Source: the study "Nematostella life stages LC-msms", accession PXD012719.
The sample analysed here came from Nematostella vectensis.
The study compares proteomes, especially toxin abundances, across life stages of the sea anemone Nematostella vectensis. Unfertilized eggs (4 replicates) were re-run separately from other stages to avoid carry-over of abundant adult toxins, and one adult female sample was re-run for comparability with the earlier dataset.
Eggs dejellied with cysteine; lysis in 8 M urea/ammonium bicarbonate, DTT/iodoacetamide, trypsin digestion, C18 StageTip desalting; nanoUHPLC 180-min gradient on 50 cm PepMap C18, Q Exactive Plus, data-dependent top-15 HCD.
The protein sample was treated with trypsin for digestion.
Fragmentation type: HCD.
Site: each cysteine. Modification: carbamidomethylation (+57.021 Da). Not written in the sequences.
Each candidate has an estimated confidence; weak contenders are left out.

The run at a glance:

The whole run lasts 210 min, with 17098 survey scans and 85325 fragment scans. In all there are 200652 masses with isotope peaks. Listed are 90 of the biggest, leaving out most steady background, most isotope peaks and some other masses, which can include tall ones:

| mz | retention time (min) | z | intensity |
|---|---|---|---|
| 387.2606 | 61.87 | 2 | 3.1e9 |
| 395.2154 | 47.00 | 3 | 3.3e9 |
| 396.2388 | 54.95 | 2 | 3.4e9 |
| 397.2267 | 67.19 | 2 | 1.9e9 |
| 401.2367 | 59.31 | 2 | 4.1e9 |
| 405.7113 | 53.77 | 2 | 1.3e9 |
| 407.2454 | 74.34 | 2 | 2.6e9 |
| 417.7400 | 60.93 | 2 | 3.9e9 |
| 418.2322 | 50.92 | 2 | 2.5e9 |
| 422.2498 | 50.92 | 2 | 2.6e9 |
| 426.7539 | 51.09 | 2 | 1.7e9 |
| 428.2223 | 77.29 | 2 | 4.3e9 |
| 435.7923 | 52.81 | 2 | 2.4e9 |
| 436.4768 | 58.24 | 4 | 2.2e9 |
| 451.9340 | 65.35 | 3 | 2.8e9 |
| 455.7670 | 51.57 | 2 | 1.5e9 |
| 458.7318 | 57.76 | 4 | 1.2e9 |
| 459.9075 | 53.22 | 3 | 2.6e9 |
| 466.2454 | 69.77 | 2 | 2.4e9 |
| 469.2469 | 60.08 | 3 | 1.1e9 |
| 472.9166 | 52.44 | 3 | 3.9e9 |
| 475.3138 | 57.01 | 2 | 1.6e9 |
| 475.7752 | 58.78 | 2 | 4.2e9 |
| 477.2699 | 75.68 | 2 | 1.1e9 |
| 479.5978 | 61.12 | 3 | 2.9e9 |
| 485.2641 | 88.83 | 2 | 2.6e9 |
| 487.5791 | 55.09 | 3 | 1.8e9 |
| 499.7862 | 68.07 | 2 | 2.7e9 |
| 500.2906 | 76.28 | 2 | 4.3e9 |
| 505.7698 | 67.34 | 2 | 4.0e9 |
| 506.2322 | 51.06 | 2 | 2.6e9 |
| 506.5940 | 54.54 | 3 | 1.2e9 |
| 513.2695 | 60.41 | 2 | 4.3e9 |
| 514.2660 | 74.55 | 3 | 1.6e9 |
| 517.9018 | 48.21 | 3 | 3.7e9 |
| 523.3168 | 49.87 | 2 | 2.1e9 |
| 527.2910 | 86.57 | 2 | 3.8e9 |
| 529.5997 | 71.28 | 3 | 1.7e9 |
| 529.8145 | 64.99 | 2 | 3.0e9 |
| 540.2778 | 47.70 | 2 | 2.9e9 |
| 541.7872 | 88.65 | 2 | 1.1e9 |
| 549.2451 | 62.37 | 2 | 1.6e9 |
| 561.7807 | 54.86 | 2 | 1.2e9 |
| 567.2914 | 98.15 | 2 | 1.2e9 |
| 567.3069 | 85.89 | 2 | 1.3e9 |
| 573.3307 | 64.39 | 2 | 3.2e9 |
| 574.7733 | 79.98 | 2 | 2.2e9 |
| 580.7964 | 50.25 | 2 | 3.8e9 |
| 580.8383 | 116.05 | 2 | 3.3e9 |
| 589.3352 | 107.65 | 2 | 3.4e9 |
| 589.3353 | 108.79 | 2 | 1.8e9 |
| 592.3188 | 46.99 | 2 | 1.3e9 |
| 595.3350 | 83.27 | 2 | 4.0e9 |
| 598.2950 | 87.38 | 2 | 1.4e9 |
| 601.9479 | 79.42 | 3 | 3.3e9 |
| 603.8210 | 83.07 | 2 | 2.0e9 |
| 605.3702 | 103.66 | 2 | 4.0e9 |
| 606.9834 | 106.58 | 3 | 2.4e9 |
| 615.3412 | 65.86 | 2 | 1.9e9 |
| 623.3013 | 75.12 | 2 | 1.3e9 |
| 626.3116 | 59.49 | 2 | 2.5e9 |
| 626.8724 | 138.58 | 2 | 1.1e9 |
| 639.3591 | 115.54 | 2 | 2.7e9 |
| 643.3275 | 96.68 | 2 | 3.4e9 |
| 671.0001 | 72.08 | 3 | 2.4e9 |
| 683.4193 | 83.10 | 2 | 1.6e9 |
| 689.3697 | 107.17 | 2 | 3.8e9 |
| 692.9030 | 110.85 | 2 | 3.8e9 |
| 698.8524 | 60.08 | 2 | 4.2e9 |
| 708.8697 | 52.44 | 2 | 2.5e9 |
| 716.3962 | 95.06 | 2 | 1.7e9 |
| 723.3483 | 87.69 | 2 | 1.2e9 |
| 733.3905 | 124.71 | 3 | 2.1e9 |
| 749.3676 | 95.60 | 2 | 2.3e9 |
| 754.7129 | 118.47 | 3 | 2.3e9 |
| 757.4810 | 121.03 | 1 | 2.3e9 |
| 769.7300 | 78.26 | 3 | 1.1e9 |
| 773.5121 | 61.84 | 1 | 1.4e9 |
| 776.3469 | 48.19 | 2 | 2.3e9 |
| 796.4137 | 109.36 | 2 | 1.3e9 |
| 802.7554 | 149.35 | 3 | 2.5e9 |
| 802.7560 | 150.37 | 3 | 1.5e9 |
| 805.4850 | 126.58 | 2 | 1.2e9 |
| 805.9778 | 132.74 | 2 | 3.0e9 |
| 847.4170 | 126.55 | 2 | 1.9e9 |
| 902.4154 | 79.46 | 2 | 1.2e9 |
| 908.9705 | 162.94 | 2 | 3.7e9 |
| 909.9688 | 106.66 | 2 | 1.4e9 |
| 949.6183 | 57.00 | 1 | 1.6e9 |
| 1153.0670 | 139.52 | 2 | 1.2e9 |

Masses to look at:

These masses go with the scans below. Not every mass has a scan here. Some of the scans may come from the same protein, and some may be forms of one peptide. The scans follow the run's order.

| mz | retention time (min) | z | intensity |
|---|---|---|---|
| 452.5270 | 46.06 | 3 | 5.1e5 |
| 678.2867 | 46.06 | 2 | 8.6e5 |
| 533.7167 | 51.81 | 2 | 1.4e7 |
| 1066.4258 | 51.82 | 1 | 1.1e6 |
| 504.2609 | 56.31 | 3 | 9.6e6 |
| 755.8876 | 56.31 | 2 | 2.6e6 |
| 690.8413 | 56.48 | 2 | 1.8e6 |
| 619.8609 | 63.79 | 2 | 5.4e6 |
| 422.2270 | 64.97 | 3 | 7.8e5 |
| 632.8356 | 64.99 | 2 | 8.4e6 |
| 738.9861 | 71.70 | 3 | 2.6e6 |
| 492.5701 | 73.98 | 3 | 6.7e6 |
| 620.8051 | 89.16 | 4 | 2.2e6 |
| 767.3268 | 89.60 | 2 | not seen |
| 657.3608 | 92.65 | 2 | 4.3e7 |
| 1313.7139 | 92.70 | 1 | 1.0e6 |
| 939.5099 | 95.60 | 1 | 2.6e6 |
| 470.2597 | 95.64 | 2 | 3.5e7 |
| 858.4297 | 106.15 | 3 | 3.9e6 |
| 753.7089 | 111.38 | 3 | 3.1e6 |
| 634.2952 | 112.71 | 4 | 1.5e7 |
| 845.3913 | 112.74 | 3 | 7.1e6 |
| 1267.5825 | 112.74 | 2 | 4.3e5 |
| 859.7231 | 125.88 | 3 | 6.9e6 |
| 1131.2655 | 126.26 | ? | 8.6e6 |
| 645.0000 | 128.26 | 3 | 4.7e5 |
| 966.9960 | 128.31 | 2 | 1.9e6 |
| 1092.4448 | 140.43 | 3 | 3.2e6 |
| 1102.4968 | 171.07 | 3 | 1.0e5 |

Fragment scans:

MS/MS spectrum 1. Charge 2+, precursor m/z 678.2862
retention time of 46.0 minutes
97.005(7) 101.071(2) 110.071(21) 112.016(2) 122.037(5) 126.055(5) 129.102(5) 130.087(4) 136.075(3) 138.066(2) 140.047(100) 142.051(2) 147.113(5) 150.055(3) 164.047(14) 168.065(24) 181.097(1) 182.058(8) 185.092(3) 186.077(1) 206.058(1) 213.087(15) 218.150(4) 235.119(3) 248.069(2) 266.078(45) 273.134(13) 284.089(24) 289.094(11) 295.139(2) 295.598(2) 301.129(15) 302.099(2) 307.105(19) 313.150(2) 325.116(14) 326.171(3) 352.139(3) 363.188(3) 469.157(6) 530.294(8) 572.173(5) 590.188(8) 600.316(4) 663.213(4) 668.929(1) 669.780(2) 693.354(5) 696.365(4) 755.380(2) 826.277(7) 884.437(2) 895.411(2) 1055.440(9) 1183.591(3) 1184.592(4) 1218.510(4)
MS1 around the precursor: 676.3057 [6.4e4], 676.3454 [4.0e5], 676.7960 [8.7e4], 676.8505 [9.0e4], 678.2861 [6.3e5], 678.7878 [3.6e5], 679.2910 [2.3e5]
Possible sequences:
- HYCSDYPSQAK 99%
Marked peaks: immonium H 110.071, b_2 301.129, a_2 273.134, y_9 1055.440, y_5 530.294, b_6 826.277, y_6 693.354, y_1 147.113, y_1-H2O 129.102, y_2 218.150, b_5 663.213, y_10 1218.510, y_1-NH3 130.087, immonium Y 136.075, y_8 895.411, parent-NH3++ 669.780, immonium Q 101.071, int PSQ-H2O 295.139, int PSQ 313.150

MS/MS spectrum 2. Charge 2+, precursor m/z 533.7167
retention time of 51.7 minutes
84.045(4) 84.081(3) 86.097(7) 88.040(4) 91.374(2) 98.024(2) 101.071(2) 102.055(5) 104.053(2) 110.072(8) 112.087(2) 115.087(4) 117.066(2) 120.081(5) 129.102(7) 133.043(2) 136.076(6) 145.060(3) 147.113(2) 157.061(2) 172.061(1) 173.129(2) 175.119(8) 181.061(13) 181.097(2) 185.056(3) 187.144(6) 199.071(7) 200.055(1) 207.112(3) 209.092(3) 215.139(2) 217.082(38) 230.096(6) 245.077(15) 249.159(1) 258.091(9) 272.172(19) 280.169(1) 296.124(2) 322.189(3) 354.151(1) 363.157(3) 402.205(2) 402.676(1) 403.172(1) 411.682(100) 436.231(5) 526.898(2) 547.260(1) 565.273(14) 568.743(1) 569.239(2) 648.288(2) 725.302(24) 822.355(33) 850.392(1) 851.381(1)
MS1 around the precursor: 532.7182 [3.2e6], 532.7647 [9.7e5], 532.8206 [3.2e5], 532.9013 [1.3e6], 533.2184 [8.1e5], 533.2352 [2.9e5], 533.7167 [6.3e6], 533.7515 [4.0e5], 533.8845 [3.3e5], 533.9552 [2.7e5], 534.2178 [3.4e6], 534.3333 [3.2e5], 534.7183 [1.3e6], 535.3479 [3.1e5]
Possible sequences:
- DEPCENFR 99%
Marked peaks: y_6++ 411.682, a_2 217.082, y_6 822.355, y_5 725.302, b_2 245.077, y_4 565.273, int PC 258.091, y_1 175.119, int PC-CO 230.096, y_3 436.231, immonium F 120.081, immonium E 102.055, immonium E-H2O 84.045, a_1 88.040, y_5++ 363.157, y_2 322.189, immonium R-NH3 112.087, immonium C(cam) 133.043, y_6-NH3++ 403.172, y_6-H2O++ 402.676, y_4-H2O 547.260, y_5-H2O++ 354.151

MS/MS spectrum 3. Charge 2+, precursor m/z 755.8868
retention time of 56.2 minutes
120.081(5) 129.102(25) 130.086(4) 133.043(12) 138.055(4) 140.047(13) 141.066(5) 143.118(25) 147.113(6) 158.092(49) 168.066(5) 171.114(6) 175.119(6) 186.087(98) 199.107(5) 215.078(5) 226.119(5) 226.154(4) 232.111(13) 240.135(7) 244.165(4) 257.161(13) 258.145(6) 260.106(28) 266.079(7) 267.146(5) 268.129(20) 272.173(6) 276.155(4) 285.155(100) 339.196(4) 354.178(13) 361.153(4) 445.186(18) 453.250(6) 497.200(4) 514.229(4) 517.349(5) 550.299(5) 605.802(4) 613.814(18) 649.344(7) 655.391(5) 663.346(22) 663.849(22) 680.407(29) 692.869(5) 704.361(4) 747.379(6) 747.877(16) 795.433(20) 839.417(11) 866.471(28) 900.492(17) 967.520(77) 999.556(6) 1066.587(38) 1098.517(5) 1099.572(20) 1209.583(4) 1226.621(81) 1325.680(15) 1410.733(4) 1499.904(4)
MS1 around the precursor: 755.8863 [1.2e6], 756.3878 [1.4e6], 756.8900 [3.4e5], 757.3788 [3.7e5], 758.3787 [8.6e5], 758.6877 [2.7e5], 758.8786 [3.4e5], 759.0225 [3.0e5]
Possible sequences:
- NAVCVTADYTLRK 99%
Marked peaks: b_3 285.155, b_2 186.087, y_10 1226.621, y_8 967.520, a_2 158.092, y_9 1066.587, y_5 680.407, y_7 866.471, int VC 260.106, int AV-CO 143.118, y_1-H2O 129.102, y_11++ M+1 663.849, y_11++ 663.346, b_3-NH3 268.129, y_6 795.433, y_10++ 613.814, b_4 445.186, y_11 1325.680, int VC-CO 232.111, a_3 257.161, immonium C(cam) 133.043, y_1 147.113, parent-NH3++ 747.379, int AV 171.114, b_3-H2O 267.146, y_4 517.349, y_1-NH3 130.086, y_10-NH3 1209.583, int CVT 361.153

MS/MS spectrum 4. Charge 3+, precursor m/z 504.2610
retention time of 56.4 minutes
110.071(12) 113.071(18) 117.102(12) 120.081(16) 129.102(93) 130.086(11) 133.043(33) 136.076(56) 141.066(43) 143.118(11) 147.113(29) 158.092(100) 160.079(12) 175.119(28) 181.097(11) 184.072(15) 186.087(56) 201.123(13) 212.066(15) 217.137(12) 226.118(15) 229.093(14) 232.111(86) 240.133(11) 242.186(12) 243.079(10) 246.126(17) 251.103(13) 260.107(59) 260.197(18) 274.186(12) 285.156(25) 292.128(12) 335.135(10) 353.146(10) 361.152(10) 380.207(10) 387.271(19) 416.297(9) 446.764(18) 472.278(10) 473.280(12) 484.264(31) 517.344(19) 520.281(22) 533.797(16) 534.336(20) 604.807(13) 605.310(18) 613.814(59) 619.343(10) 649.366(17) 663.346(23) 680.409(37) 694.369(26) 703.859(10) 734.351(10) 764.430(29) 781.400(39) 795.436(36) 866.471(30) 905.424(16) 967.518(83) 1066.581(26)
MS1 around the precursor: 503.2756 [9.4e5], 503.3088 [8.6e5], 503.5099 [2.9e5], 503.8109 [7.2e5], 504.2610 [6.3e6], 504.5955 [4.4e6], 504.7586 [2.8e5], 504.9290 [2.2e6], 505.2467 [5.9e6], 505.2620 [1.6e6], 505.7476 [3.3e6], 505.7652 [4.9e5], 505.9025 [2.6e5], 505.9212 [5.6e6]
Same neutral mass as scan 3, in a different charge state and at about the same time. The peaks in common include that scan's y_4, y_5, y_6, y_7, y_8, y_9, y_10++ and y_11++.
Possible sequences:
- NAVCVTADYTLRK 98%
Marked peaks: a_2 158.092, y_1-H2O 129.102, int VC-CO 232.111, y_8 967.518, int VC 260.107, y_10++ 613.814, b_2 186.087, immonium Y 136.076, y_5 680.409, y_6 795.436, immonium C(cam) 133.043, y_8++ 484.264, y_7 866.471, y_1 147.113, y_9 1066.581, b_3 285.156, y_11++ 663.346, y_4 517.344, y_10-H2O++ M+1 605.310, y_9++ 533.797, int VT 201.123, y_10-H2O++ 604.807, y_1-NH3 130.086, int CVT 361.152, y_3 416.297

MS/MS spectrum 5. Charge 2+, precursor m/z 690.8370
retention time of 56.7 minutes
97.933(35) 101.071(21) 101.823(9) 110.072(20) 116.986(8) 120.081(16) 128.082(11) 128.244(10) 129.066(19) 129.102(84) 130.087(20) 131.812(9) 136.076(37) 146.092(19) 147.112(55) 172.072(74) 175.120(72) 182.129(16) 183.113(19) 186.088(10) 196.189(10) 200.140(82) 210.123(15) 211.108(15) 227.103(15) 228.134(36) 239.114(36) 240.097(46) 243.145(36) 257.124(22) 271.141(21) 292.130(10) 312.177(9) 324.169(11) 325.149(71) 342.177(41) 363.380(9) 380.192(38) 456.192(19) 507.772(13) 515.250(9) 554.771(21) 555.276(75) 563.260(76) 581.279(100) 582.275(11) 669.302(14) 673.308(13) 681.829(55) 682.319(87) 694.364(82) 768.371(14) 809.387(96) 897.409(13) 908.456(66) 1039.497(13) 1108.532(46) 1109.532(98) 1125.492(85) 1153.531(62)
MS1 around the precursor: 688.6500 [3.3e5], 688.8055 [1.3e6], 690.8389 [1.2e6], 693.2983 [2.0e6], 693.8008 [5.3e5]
Possible sequences:
- QVNMVDLPGHDR 99%
Marked peaks: y_5 581.279, y_7 809.387, parent-NH3++ 682.319, a_2 200.140, y_6 694.364, y_1 175.120, b_3-NH3 325.149, y_8 908.456, y_10 1153.531, parent-H2O++ 681.829, b_3 342.177, b_2 228.134, a_1 101.071, immonium H 110.072, b_4-NH3 456.192, b_2-H2O 210.123, b_2-NH3 211.108, b_6-H2O 669.302, y_9 1039.497, b_3-H2O 324.169

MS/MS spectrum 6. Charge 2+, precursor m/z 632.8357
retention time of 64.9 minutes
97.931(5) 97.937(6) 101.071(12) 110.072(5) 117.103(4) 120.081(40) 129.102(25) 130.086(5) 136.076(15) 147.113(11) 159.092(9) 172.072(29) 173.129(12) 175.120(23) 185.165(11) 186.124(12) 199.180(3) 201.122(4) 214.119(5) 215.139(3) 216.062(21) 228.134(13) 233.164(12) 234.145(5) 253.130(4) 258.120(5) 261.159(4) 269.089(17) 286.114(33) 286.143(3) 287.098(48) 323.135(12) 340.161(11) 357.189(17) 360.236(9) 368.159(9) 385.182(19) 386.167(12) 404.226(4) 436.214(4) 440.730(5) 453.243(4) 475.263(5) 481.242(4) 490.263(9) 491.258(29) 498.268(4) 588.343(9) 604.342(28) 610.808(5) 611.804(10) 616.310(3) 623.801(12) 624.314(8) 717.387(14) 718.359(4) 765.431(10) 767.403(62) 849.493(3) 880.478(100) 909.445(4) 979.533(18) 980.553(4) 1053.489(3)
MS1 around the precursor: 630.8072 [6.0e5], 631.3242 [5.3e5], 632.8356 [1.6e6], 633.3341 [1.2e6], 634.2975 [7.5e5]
Possible sequences:
- GNNVLYISTQR 99%
Marked peaks: y_6 767.403, b_3 286.114, b_2 172.072, y_4 491.258, y_5 604.342, y_1 175.120, b_4 385.182, a_4 357.189, b_3-NH3 269.089, immonium Y 136.076, int NV-CO 186.124, int IS-CO 173.129, immonium Q 101.071, int NVLY 490.263, b_4-NH3 368.159, a_3 258.120, int NV 214.119, y_3 404.226, b_5-NH3 481.242, int IS 201.122, b_5 498.268

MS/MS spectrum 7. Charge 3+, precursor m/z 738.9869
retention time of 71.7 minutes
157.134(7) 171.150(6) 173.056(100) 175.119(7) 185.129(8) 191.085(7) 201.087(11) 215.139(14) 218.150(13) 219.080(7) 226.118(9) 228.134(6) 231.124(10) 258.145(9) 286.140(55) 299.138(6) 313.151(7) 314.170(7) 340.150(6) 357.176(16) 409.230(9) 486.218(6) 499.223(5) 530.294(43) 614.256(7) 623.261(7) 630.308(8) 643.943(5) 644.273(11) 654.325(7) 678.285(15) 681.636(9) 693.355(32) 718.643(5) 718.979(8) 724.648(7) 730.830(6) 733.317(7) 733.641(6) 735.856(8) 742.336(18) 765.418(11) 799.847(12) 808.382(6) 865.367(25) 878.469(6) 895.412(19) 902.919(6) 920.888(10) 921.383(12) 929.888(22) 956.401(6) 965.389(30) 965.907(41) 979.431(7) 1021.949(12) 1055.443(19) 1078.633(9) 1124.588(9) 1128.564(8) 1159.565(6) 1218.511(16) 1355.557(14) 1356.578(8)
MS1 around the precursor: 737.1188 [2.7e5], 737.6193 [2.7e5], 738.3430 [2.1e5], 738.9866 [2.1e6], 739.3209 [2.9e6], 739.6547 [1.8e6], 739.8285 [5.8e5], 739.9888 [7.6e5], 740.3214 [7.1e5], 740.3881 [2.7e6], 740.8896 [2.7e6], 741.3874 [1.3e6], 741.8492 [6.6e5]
Relative to scan 1, the neutral mass is about 859.38 Da heavier. The peaks in common include that scan's y_2, y_5, y_6, y_8, y_9 and y_10.
Possible sequences:
- [Carbamyl]-ELAEMDKHYCSDYPSQAK 90%
Marked peaks: b_1 173.056, b_2 286.140, y_5 530.294, y_6 693.355, y_14++ 865.367, y_15++ 929.888, y_9 1055.443, y_8 895.412, y_12++ 742.336, b_3 357.176, y_10 1218.511, y_11++ 678.285, y_11 1355.557, y_2 218.150, y_15-NH3++ 921.383, y_17++ 1021.949, y_13++ 799.847, int AE 201.087, y_16+++ M+1 644.273, y_15-H2O++ 920.888, y_17+++ 681.636, a_2 258.145, int LA 185.129, b_8-H2O 979.431, int PSQ 313.151, int LAE 314.170, int LA-CO 157.134, b_4 486.218, y_16-H2O++ 956.401, y_7 808.382, b_8++ 499.223, y_16+++ 643.943

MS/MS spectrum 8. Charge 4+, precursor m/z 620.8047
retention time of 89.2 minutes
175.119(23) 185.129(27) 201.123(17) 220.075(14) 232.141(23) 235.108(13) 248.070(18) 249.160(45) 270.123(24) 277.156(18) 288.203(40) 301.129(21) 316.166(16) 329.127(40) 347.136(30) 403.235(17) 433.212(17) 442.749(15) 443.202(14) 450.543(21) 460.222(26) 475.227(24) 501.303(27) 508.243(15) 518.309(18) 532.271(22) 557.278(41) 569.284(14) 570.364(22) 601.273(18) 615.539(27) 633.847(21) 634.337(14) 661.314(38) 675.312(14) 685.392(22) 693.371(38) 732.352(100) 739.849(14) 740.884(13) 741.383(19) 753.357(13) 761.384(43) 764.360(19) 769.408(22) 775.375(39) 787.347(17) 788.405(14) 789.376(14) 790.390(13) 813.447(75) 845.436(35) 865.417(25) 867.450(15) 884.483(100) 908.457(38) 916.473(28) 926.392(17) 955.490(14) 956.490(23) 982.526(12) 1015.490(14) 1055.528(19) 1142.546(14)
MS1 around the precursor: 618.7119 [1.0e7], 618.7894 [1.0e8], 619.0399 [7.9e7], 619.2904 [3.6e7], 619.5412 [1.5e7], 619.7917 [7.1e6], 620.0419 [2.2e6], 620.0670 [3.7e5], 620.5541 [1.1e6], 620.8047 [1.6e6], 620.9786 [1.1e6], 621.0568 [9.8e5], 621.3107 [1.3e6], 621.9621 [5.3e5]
Possible sequences:
- LADHPTEPCTIKDVVTDLQDGR 75%
- SLYSGSSDTDSLAFKEVAVNSFR 5%
Marked peaks (top candidate): b_2 185.129, y_4 475.227, y_2 232.141, y_1 175.119, b_7 764.360, b_13++ 739.849

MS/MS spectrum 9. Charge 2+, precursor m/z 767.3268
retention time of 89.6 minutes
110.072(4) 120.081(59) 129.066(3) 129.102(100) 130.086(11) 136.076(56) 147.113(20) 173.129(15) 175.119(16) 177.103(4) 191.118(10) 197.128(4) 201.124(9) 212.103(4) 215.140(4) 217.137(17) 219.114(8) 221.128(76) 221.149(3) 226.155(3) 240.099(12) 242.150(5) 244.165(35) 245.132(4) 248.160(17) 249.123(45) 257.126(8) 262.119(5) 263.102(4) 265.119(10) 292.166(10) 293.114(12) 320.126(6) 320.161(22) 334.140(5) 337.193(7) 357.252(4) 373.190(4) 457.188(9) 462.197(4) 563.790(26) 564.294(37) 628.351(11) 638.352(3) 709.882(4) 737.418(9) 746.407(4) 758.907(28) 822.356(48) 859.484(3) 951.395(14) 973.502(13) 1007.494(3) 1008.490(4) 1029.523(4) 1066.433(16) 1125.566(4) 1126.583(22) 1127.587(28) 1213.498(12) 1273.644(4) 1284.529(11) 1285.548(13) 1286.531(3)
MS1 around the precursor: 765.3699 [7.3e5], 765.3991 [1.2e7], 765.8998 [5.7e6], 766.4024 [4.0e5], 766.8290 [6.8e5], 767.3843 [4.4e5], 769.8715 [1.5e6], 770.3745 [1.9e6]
Possible sequences:
- TFAFDEPCENFR at M+1 99%
Marked peaks: a_2 221.128, immonium F 120.081, y_6 822.356, b_2 249.123, b_3 320.161, y_8 1066.433, y_1 175.119, y_7 951.395, y_9 1213.498, y_10 1284.529, a_3 292.166, int AFD 334.140

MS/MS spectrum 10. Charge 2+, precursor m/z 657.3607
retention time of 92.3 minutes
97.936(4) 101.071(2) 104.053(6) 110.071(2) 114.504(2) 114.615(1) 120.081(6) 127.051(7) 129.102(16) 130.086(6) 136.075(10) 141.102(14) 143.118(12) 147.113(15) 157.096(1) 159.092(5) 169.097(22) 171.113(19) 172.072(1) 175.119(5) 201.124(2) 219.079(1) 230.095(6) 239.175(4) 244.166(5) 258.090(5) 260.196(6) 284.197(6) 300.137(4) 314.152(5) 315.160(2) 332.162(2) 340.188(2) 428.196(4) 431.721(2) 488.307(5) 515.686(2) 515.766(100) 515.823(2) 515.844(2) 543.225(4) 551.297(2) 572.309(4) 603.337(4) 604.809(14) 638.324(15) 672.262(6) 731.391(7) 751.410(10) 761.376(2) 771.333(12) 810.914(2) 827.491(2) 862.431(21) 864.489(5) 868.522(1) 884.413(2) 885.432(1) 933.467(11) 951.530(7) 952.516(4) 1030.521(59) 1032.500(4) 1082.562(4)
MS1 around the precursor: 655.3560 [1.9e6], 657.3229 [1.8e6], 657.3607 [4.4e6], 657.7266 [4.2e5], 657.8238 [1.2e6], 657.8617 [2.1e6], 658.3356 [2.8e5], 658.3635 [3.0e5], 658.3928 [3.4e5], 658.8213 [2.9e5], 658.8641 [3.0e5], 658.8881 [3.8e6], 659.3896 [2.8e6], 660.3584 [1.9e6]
Possible sequences:
- GLIPAMQDEVIK 99%
Marked peaks: y_9++ 515.766, y_9 1030.521, int PA 169.097, y_7 862.431, b_2 171.113, y_1-H2O 129.102, y_1 147.113, int PA-CO 141.102, a_2 143.118, y_8 933.467, y_6 731.391, b_3 284.197, y_2 260.196, int PAMQDE 672.262, y_1-NH3 130.086, immonium M 104.053, y_4 488.307, int PAMQD 543.225, int PAMQ 428.196, y_5 603.337, int PAM 300.137, y_10++ 572.309, immonium Q 101.071, y_7++ 431.721

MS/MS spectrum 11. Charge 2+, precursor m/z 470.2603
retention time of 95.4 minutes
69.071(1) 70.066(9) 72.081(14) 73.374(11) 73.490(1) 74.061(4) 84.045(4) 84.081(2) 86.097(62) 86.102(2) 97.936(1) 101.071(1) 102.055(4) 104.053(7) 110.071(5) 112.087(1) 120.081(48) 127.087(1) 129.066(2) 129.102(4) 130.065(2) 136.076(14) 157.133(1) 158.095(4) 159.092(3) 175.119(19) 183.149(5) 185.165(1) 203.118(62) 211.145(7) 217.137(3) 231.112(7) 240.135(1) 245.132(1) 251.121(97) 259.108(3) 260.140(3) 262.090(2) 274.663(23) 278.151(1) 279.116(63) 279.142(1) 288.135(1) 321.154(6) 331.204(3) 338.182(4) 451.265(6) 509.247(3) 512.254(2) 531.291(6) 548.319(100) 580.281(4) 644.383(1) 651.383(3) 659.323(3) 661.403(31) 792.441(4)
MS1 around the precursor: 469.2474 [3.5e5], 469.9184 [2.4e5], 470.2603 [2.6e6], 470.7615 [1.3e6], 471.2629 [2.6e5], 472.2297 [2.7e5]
Possible sequences:
- FMIPLYR 99%
Marked peaks: y_4 548.319, a_2 251.121, b_2 279.116, immonium L/I 86.097, immonium F 120.081, y_5 661.403, y_4++ 274.663, y_1 175.119, immonium Y 136.076, immonium P 70.066, immonium M 104.053, int IP 211.145, y_2-NH3 321.154, y_4-NH3 531.291, y_3 451.265, int IP-CO 183.149, y_2 338.182, y_6 792.441, int MI-CO 217.137, y_5++ 331.204, int MI 245.132, immonium R-NH3 112.087

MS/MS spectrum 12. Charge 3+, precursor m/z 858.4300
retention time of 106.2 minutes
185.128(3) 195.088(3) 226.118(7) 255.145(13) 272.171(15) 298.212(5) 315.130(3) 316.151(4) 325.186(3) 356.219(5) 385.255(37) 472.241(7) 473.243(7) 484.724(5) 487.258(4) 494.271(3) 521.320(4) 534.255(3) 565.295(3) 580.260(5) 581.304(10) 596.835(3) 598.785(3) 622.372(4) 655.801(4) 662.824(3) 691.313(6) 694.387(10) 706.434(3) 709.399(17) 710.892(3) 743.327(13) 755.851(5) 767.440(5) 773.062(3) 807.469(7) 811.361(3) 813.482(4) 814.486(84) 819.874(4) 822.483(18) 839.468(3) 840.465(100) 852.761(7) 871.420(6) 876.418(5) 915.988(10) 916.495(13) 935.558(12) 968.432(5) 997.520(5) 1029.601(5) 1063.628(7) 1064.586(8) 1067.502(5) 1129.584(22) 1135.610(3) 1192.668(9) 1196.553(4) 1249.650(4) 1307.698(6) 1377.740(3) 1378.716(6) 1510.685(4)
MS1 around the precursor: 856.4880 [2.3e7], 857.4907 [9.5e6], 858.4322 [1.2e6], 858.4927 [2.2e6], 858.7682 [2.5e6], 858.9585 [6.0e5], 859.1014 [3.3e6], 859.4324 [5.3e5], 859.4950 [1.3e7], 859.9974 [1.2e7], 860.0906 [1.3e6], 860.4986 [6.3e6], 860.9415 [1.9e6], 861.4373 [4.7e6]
Possible sequences:
- WAGHQYPQVENAEQLLSTAFRK 90%
Marked peaks: y_7 822.483, y_6 709.399, b_6 743.327, y_16++ M+1 916.495, y_8 935.558, y_16++ 915.988, y_10 1192.668, y_9 1063.628, parent-NH3+++ 852.761, b_12++ 691.313, b_15++ 876.418, b_8 968.432, b_5 580.260, y_17++ 997.520, b_13++ 755.851, b_9 1067.502, b_8++ 484.724, y_5 622.372, b_14++ 819.874, y_4 521.320, b_11++ 655.801, b_13 1510.685, b_10 1196.553, int PQV 325.186, b_10++ 598.785, y_12 1377.740, b_14-NH3++ 811.361, y_10++ 596.835, b_9++ 534.255, int ENA 315.130

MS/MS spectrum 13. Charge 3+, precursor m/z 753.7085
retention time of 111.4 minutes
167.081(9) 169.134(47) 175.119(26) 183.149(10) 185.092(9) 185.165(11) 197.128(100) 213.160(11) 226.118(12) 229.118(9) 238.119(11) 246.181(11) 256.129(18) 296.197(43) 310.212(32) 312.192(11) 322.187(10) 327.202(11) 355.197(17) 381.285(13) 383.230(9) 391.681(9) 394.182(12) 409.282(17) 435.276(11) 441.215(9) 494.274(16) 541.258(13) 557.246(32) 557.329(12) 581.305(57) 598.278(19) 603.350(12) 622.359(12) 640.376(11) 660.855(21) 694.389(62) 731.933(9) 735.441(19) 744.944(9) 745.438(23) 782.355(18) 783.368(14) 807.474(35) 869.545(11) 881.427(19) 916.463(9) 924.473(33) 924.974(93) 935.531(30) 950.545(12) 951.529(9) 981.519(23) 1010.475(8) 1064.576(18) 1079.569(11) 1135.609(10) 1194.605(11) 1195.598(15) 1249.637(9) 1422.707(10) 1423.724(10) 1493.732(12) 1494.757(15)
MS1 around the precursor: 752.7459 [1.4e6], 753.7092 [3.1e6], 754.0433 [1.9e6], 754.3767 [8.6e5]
Possible sequences:
- AGHQYPQVENAEQLLSTAFR 99%
Marked peaks: y_6 694.389, y_5 581.305, y_7 807.474, y_16-H2O++ 924.473, b_5 557.246, y_8 935.531, y_1 175.119, b_11++ 598.278, b_8 881.427, y_9 1064.576, b_7 782.355, y_4 494.274, b_14++ 783.368, b_4 394.182, int PQ 226.118, y_10 1135.609, y_2 322.187, b_7++ 391.681, b_8++ 441.215, y_11 1249.637, int VE 229.118, b_9 1010.475

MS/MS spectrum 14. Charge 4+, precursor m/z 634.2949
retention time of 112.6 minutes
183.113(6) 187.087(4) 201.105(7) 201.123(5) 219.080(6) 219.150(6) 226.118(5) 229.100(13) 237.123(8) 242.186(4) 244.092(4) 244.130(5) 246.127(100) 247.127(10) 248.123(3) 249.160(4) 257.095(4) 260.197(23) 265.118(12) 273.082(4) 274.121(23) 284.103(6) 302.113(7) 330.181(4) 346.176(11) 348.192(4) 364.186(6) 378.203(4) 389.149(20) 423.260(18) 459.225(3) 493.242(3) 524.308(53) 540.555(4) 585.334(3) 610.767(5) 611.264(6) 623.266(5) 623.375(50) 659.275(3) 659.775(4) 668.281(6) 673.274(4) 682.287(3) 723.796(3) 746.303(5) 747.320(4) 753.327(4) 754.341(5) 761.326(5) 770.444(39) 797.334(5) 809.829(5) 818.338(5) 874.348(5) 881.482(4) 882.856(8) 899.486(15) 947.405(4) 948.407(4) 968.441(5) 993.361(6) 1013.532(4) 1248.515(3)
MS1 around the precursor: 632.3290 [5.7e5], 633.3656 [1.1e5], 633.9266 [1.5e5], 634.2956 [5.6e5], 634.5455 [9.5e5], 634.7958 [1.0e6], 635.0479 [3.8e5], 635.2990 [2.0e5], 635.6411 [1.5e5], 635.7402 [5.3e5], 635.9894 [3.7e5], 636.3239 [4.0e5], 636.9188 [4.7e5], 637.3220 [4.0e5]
Possible sequences:
- CIDMDKDDKVDWNEFVTYLK 99%
Marked peaks: a_2 246.127, y_4 524.308, y_5 623.375, y_6 770.444, b_2 274.121, y_2 260.197, b_3 389.149, y_3 423.260, y_7 899.486, int TY 265.118, int VTY-H2O 346.176, int TY-CO 237.123, b_14++ 882.856, int DW 302.113, int VT-H2O 183.113, int VTY 364.186, b_10++ M+1 611.264, b_11++ 668.281, b_8 993.361, b_13-NH3++ 809.829, b_12++ 761.326, b_13++ 818.338, b_14-NH3++ 874.348, b_10++ 610.767, int VT 201.123, int DK 244.130, y_7-H2O 881.482, y_2-H2O 242.186, int FVT-H2O 330.181, int TYL 378.203, y_8 1013.532, int NE 244.092, int FVT 348.192, b_11-H2O++ M+1 659.775, b_11-H2O++ 659.275

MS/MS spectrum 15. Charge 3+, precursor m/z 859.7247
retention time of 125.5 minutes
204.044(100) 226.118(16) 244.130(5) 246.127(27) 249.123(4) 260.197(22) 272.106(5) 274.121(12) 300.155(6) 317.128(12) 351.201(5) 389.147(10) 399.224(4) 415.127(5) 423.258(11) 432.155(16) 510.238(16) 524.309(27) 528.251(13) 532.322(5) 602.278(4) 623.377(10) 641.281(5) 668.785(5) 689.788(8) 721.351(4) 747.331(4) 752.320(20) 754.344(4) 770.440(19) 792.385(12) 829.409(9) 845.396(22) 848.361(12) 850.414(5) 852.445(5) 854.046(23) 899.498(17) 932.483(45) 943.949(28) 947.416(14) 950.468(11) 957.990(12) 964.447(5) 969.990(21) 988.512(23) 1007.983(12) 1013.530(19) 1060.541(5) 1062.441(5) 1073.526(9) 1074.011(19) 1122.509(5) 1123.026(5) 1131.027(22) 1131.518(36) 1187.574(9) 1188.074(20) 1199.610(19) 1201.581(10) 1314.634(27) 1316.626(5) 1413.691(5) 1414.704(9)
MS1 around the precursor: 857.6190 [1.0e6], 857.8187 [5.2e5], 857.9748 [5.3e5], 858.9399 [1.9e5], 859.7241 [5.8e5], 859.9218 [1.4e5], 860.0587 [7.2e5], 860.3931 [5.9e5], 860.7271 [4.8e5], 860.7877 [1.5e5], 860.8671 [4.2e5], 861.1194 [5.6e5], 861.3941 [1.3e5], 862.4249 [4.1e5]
Relative to scan 14, this peptide measures about 43.00 Da heavier. The peaks in common include that scan's y_2, y_3, y_4, y_5, y_6, y_7 and y_8. Shifted by that mass, divided by the ion's charge: that scan's b_2 to 317.128, b_3 to 432.155, b_11++ to 689.788.
Possible sequences:
- [Carbamyl]-CIDMDKDDKVDWNEFVTYLK 90%
Marked peaks: b_1 204.044, y_4 524.309, y_10 1314.634, parent-NH3+++ 854.046, y_2 260.197, y_18++ 1131.027, y_19++ M+1 1188.074, y_8 1013.530, y_6 770.440, y_9 1199.610, y_7 899.498, b_3 432.155, b_2 317.128, y_16++ 1007.983, y_15++ 950.468, y_3 423.258, y_5 623.377, y_17++ 1073.526, y_19++ 1187.574, b_11++ 689.788, y_11 1413.691, int DK 244.130, y_18-NH3++ 1122.509

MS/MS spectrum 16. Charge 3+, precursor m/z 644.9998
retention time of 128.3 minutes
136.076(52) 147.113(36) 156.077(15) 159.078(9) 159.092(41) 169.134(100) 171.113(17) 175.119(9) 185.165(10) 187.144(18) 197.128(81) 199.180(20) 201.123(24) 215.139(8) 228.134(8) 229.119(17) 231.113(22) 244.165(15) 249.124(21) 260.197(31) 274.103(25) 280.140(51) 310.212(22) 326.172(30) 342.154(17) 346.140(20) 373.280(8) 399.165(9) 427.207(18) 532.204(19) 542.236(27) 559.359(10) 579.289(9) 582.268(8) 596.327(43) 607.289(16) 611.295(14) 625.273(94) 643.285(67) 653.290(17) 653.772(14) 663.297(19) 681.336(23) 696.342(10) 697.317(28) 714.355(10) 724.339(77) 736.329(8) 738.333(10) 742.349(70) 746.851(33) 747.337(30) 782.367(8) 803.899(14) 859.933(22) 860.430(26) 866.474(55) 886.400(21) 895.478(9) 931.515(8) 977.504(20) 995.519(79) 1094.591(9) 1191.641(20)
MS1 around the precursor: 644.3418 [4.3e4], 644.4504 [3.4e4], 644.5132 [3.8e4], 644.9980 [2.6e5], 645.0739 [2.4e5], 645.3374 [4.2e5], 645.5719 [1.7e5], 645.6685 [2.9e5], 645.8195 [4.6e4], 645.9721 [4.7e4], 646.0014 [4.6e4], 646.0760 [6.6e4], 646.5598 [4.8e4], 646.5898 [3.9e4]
Possible sequences:
- [Carbamyl]-VHFDTVPVEGSYWILK 90%
Marked peaks: int VP-CO 169.134, b_5-H2O 625.273, int VP 197.128, y_8 995.519, b_6-H2O 724.339, b_6 742.349, b_5 643.285, y_7 866.474, immonium Y 136.076, b_2 280.140, y_10++ 596.327, immonium W 159.092, y_1 147.113, y_2 260.197, int PVE 326.172, b_4 542.236, int EGS 274.103, int TV 201.123, y_10 1191.641, y_8-H2O 977.504, y_3++ 187.144, b_3 427.207, int VE 229.119, y_4 559.359, a_6 714.355, y_9 1094.591, y_3 373.280

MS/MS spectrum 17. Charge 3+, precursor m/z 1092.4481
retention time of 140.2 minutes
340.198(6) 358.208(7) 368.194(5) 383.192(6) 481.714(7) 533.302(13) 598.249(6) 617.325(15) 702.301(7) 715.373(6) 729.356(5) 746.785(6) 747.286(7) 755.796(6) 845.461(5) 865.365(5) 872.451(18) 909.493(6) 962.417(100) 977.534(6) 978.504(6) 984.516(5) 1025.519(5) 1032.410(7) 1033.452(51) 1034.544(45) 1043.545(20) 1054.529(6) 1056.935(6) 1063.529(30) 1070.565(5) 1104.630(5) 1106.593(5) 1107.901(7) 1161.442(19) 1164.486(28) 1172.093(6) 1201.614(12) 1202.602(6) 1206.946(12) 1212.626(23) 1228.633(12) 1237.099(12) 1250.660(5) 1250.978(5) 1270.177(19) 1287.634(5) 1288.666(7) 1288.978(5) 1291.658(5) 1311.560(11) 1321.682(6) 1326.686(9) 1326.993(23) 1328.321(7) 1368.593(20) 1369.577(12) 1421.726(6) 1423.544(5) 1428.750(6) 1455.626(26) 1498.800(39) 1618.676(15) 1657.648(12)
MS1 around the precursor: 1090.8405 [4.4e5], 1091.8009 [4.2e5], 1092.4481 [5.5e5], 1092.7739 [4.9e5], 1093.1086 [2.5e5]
Possible sequences:
- EGGERDDCLEFDSFYSGFMAPYFGCYR 99%
Marked peaks: y_7 962.417, y_8 1033.452, y_9 1164.486, y_12 1455.626, y_11 1368.593, b_10 1161.442, y_13 1618.676, b_14 1657.648, y_10 1311.560, y_7++ 481.714, b_9 1032.410, y_5 702.301, b_13-NH3++ 747.286, b_13++ 755.796, b_13-H2O++ 746.785, b_12 1423.544, y_6 865.365

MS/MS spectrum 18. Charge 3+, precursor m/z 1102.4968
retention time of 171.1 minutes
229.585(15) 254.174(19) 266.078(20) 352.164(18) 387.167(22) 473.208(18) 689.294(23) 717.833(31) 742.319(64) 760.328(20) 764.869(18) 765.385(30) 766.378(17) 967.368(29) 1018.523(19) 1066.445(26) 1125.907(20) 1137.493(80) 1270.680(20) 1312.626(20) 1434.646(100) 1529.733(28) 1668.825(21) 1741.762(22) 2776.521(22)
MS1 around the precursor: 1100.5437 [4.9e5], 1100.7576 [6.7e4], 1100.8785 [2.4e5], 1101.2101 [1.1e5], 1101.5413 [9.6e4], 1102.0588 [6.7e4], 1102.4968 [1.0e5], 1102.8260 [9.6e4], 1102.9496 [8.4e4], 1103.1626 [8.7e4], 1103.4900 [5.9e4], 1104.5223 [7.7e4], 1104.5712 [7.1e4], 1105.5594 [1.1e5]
Possible sequences:
- [Acetyl]-ALCSQSAMEFIQGVFCPTVAVTCSEDAER 90%
Marked peaks: y_13 1434.646, y_10 1137.493, b_7-H2O 742.319, y_13++ 717.833, y_8 967.368, y_9 1066.445, b_6 689.294, b_3 387.167, y_15 1741.762, b_7 760.328, y_4-NH3 473.208

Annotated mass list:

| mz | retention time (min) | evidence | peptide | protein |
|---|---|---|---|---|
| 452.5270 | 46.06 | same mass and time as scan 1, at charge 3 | HYCSDYPSQAK | ShKT domain-containing protein (A7RW24) |
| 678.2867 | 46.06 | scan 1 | HYCSDYPSQAK | ShKT domain-containing protein (A7RW24) |
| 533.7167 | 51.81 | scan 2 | DEPCENFR | ShKT domain-containing protein (A7RW24) |
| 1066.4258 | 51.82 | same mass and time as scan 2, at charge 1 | DEPCENFR | ShKT domain-containing protein (A7RW24) |
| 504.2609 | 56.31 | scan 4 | NAVCVTADYTLRK | Lipocalin/cytosolic fatty-acid binding domain-containing protein (A7SH61) |
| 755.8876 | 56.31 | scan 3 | NAVCVTADYTLRK | Lipocalin/cytosolic fatty-acid binding domain-containing protein (A7SH61) |
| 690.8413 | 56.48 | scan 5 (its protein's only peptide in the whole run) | QVNMVDLPGHDR | ADP-ribosylation factor-related protein 1 (A7REZ8) (rests on one peptide) |
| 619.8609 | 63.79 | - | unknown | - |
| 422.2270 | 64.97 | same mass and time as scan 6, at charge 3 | GNNVLYISTQR | U6 snRNA-associated Sm-like protein LSm6 (A7SUU3) |
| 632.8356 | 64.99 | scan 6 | GNNVLYISTQR | U6 snRNA-associated Sm-like protein LSm6 (A7SUU3) |
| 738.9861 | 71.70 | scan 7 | [Carbamyl]-ELAEMDKHYCSDYPSQAK | ShKT domain-containing protein (A7RW24) |
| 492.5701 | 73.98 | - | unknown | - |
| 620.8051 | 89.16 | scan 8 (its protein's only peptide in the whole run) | LADHPTEPCTIKDVVTDLQDGR (uncertain) | Calponin-homology (CH) domain-containing protein (A7T157), if the peptide is right (rests on one peptide) |
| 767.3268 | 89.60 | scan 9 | TFAFDEPCENFR at M+1 | ShKT domain-containing protein (A7RW24) |
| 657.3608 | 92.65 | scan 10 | GLIPAMQDEVIK | EF-hand domain-containing protein (A7SSK5) |
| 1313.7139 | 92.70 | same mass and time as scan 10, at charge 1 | GLIPAMQDEVIK | EF-hand domain-containing protein (A7SSK5) |
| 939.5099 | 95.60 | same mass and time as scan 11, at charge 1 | FMIPLYR | ShKT domain-containing protein (A7RW24) |
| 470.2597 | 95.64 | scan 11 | FMIPLYR | ShKT domain-containing protein (A7RW24) |
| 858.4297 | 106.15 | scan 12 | WAGHQYPQVENAEQLLSTAFRK | EF-hand domain-containing protein (A7SSK5) |
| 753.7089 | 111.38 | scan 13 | AGHQYPQVENAEQLLSTAFR | EF-hand domain-containing protein (A7SSK5) |
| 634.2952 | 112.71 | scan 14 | CIDMDKDDKVDWNEFVTYLK | EF-hand domain-containing protein (A7SSK5) |
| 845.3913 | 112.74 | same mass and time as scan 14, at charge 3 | CIDMDKDDKVDWNEFVTYLK | EF-hand domain-containing protein (A7SSK5) |
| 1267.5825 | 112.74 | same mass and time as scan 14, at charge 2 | CIDMDKDDKVDWNEFVTYLK | EF-hand domain-containing protein (A7SSK5) |
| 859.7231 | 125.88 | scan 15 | [Carbamyl]-CIDMDKDDKVDWNEFVTYLK | EF-hand domain-containing protein (A7SSK5) |
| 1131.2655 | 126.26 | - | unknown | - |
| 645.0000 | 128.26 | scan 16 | [Carbamyl]-VHFDTVPVEGSYWILK | Lipocalin/cytosolic fatty-acid binding domain-containing protein (A7SH61) |
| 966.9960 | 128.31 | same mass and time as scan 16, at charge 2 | [Carbamyl]-VHFDTVPVEGSYWILK | Lipocalin/cytosolic fatty-acid binding domain-containing protein (A7SH61) |
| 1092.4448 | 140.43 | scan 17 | EGGERDDCLEFDSFYSGFMAPYFGCYR | EF-hand domain-containing protein (A7SSK5) |
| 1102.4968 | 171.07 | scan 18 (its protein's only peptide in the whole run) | [Acetyl]-ALCSQSAMEFIQGVFCPTVAVTCSEDAER | TPPC8 first Ig-like domain-containing protein (A7RRE9) (rests on one peptide) |

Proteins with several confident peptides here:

- Scans 1, 2, 7, 9 and 11: 5 peptides of ShKT domain-containing protein (NEMVEDRAFT_v1g241092, A7RW24). These scans cover residues 23-34, 43-60 and 93-99 of its 131 residues.
- Scans 3, 4 and 16: 2 peptides of Lipocalin/cytosolic fatty-acid binding domain-containing protein (NEMVEDRAFT_v1g170611, A7SH61). These scans cover residues 50-62 and 101-116 of its 199 residues.
- Scans 10, 12, 13, 14, 15 and 17: 5 peptides of EF-hand domain-containing protein (NEMVEDRAFT_v1g247152, A7SSK5). These scans cover residues 66-92 and 102-155 of its 176 residues.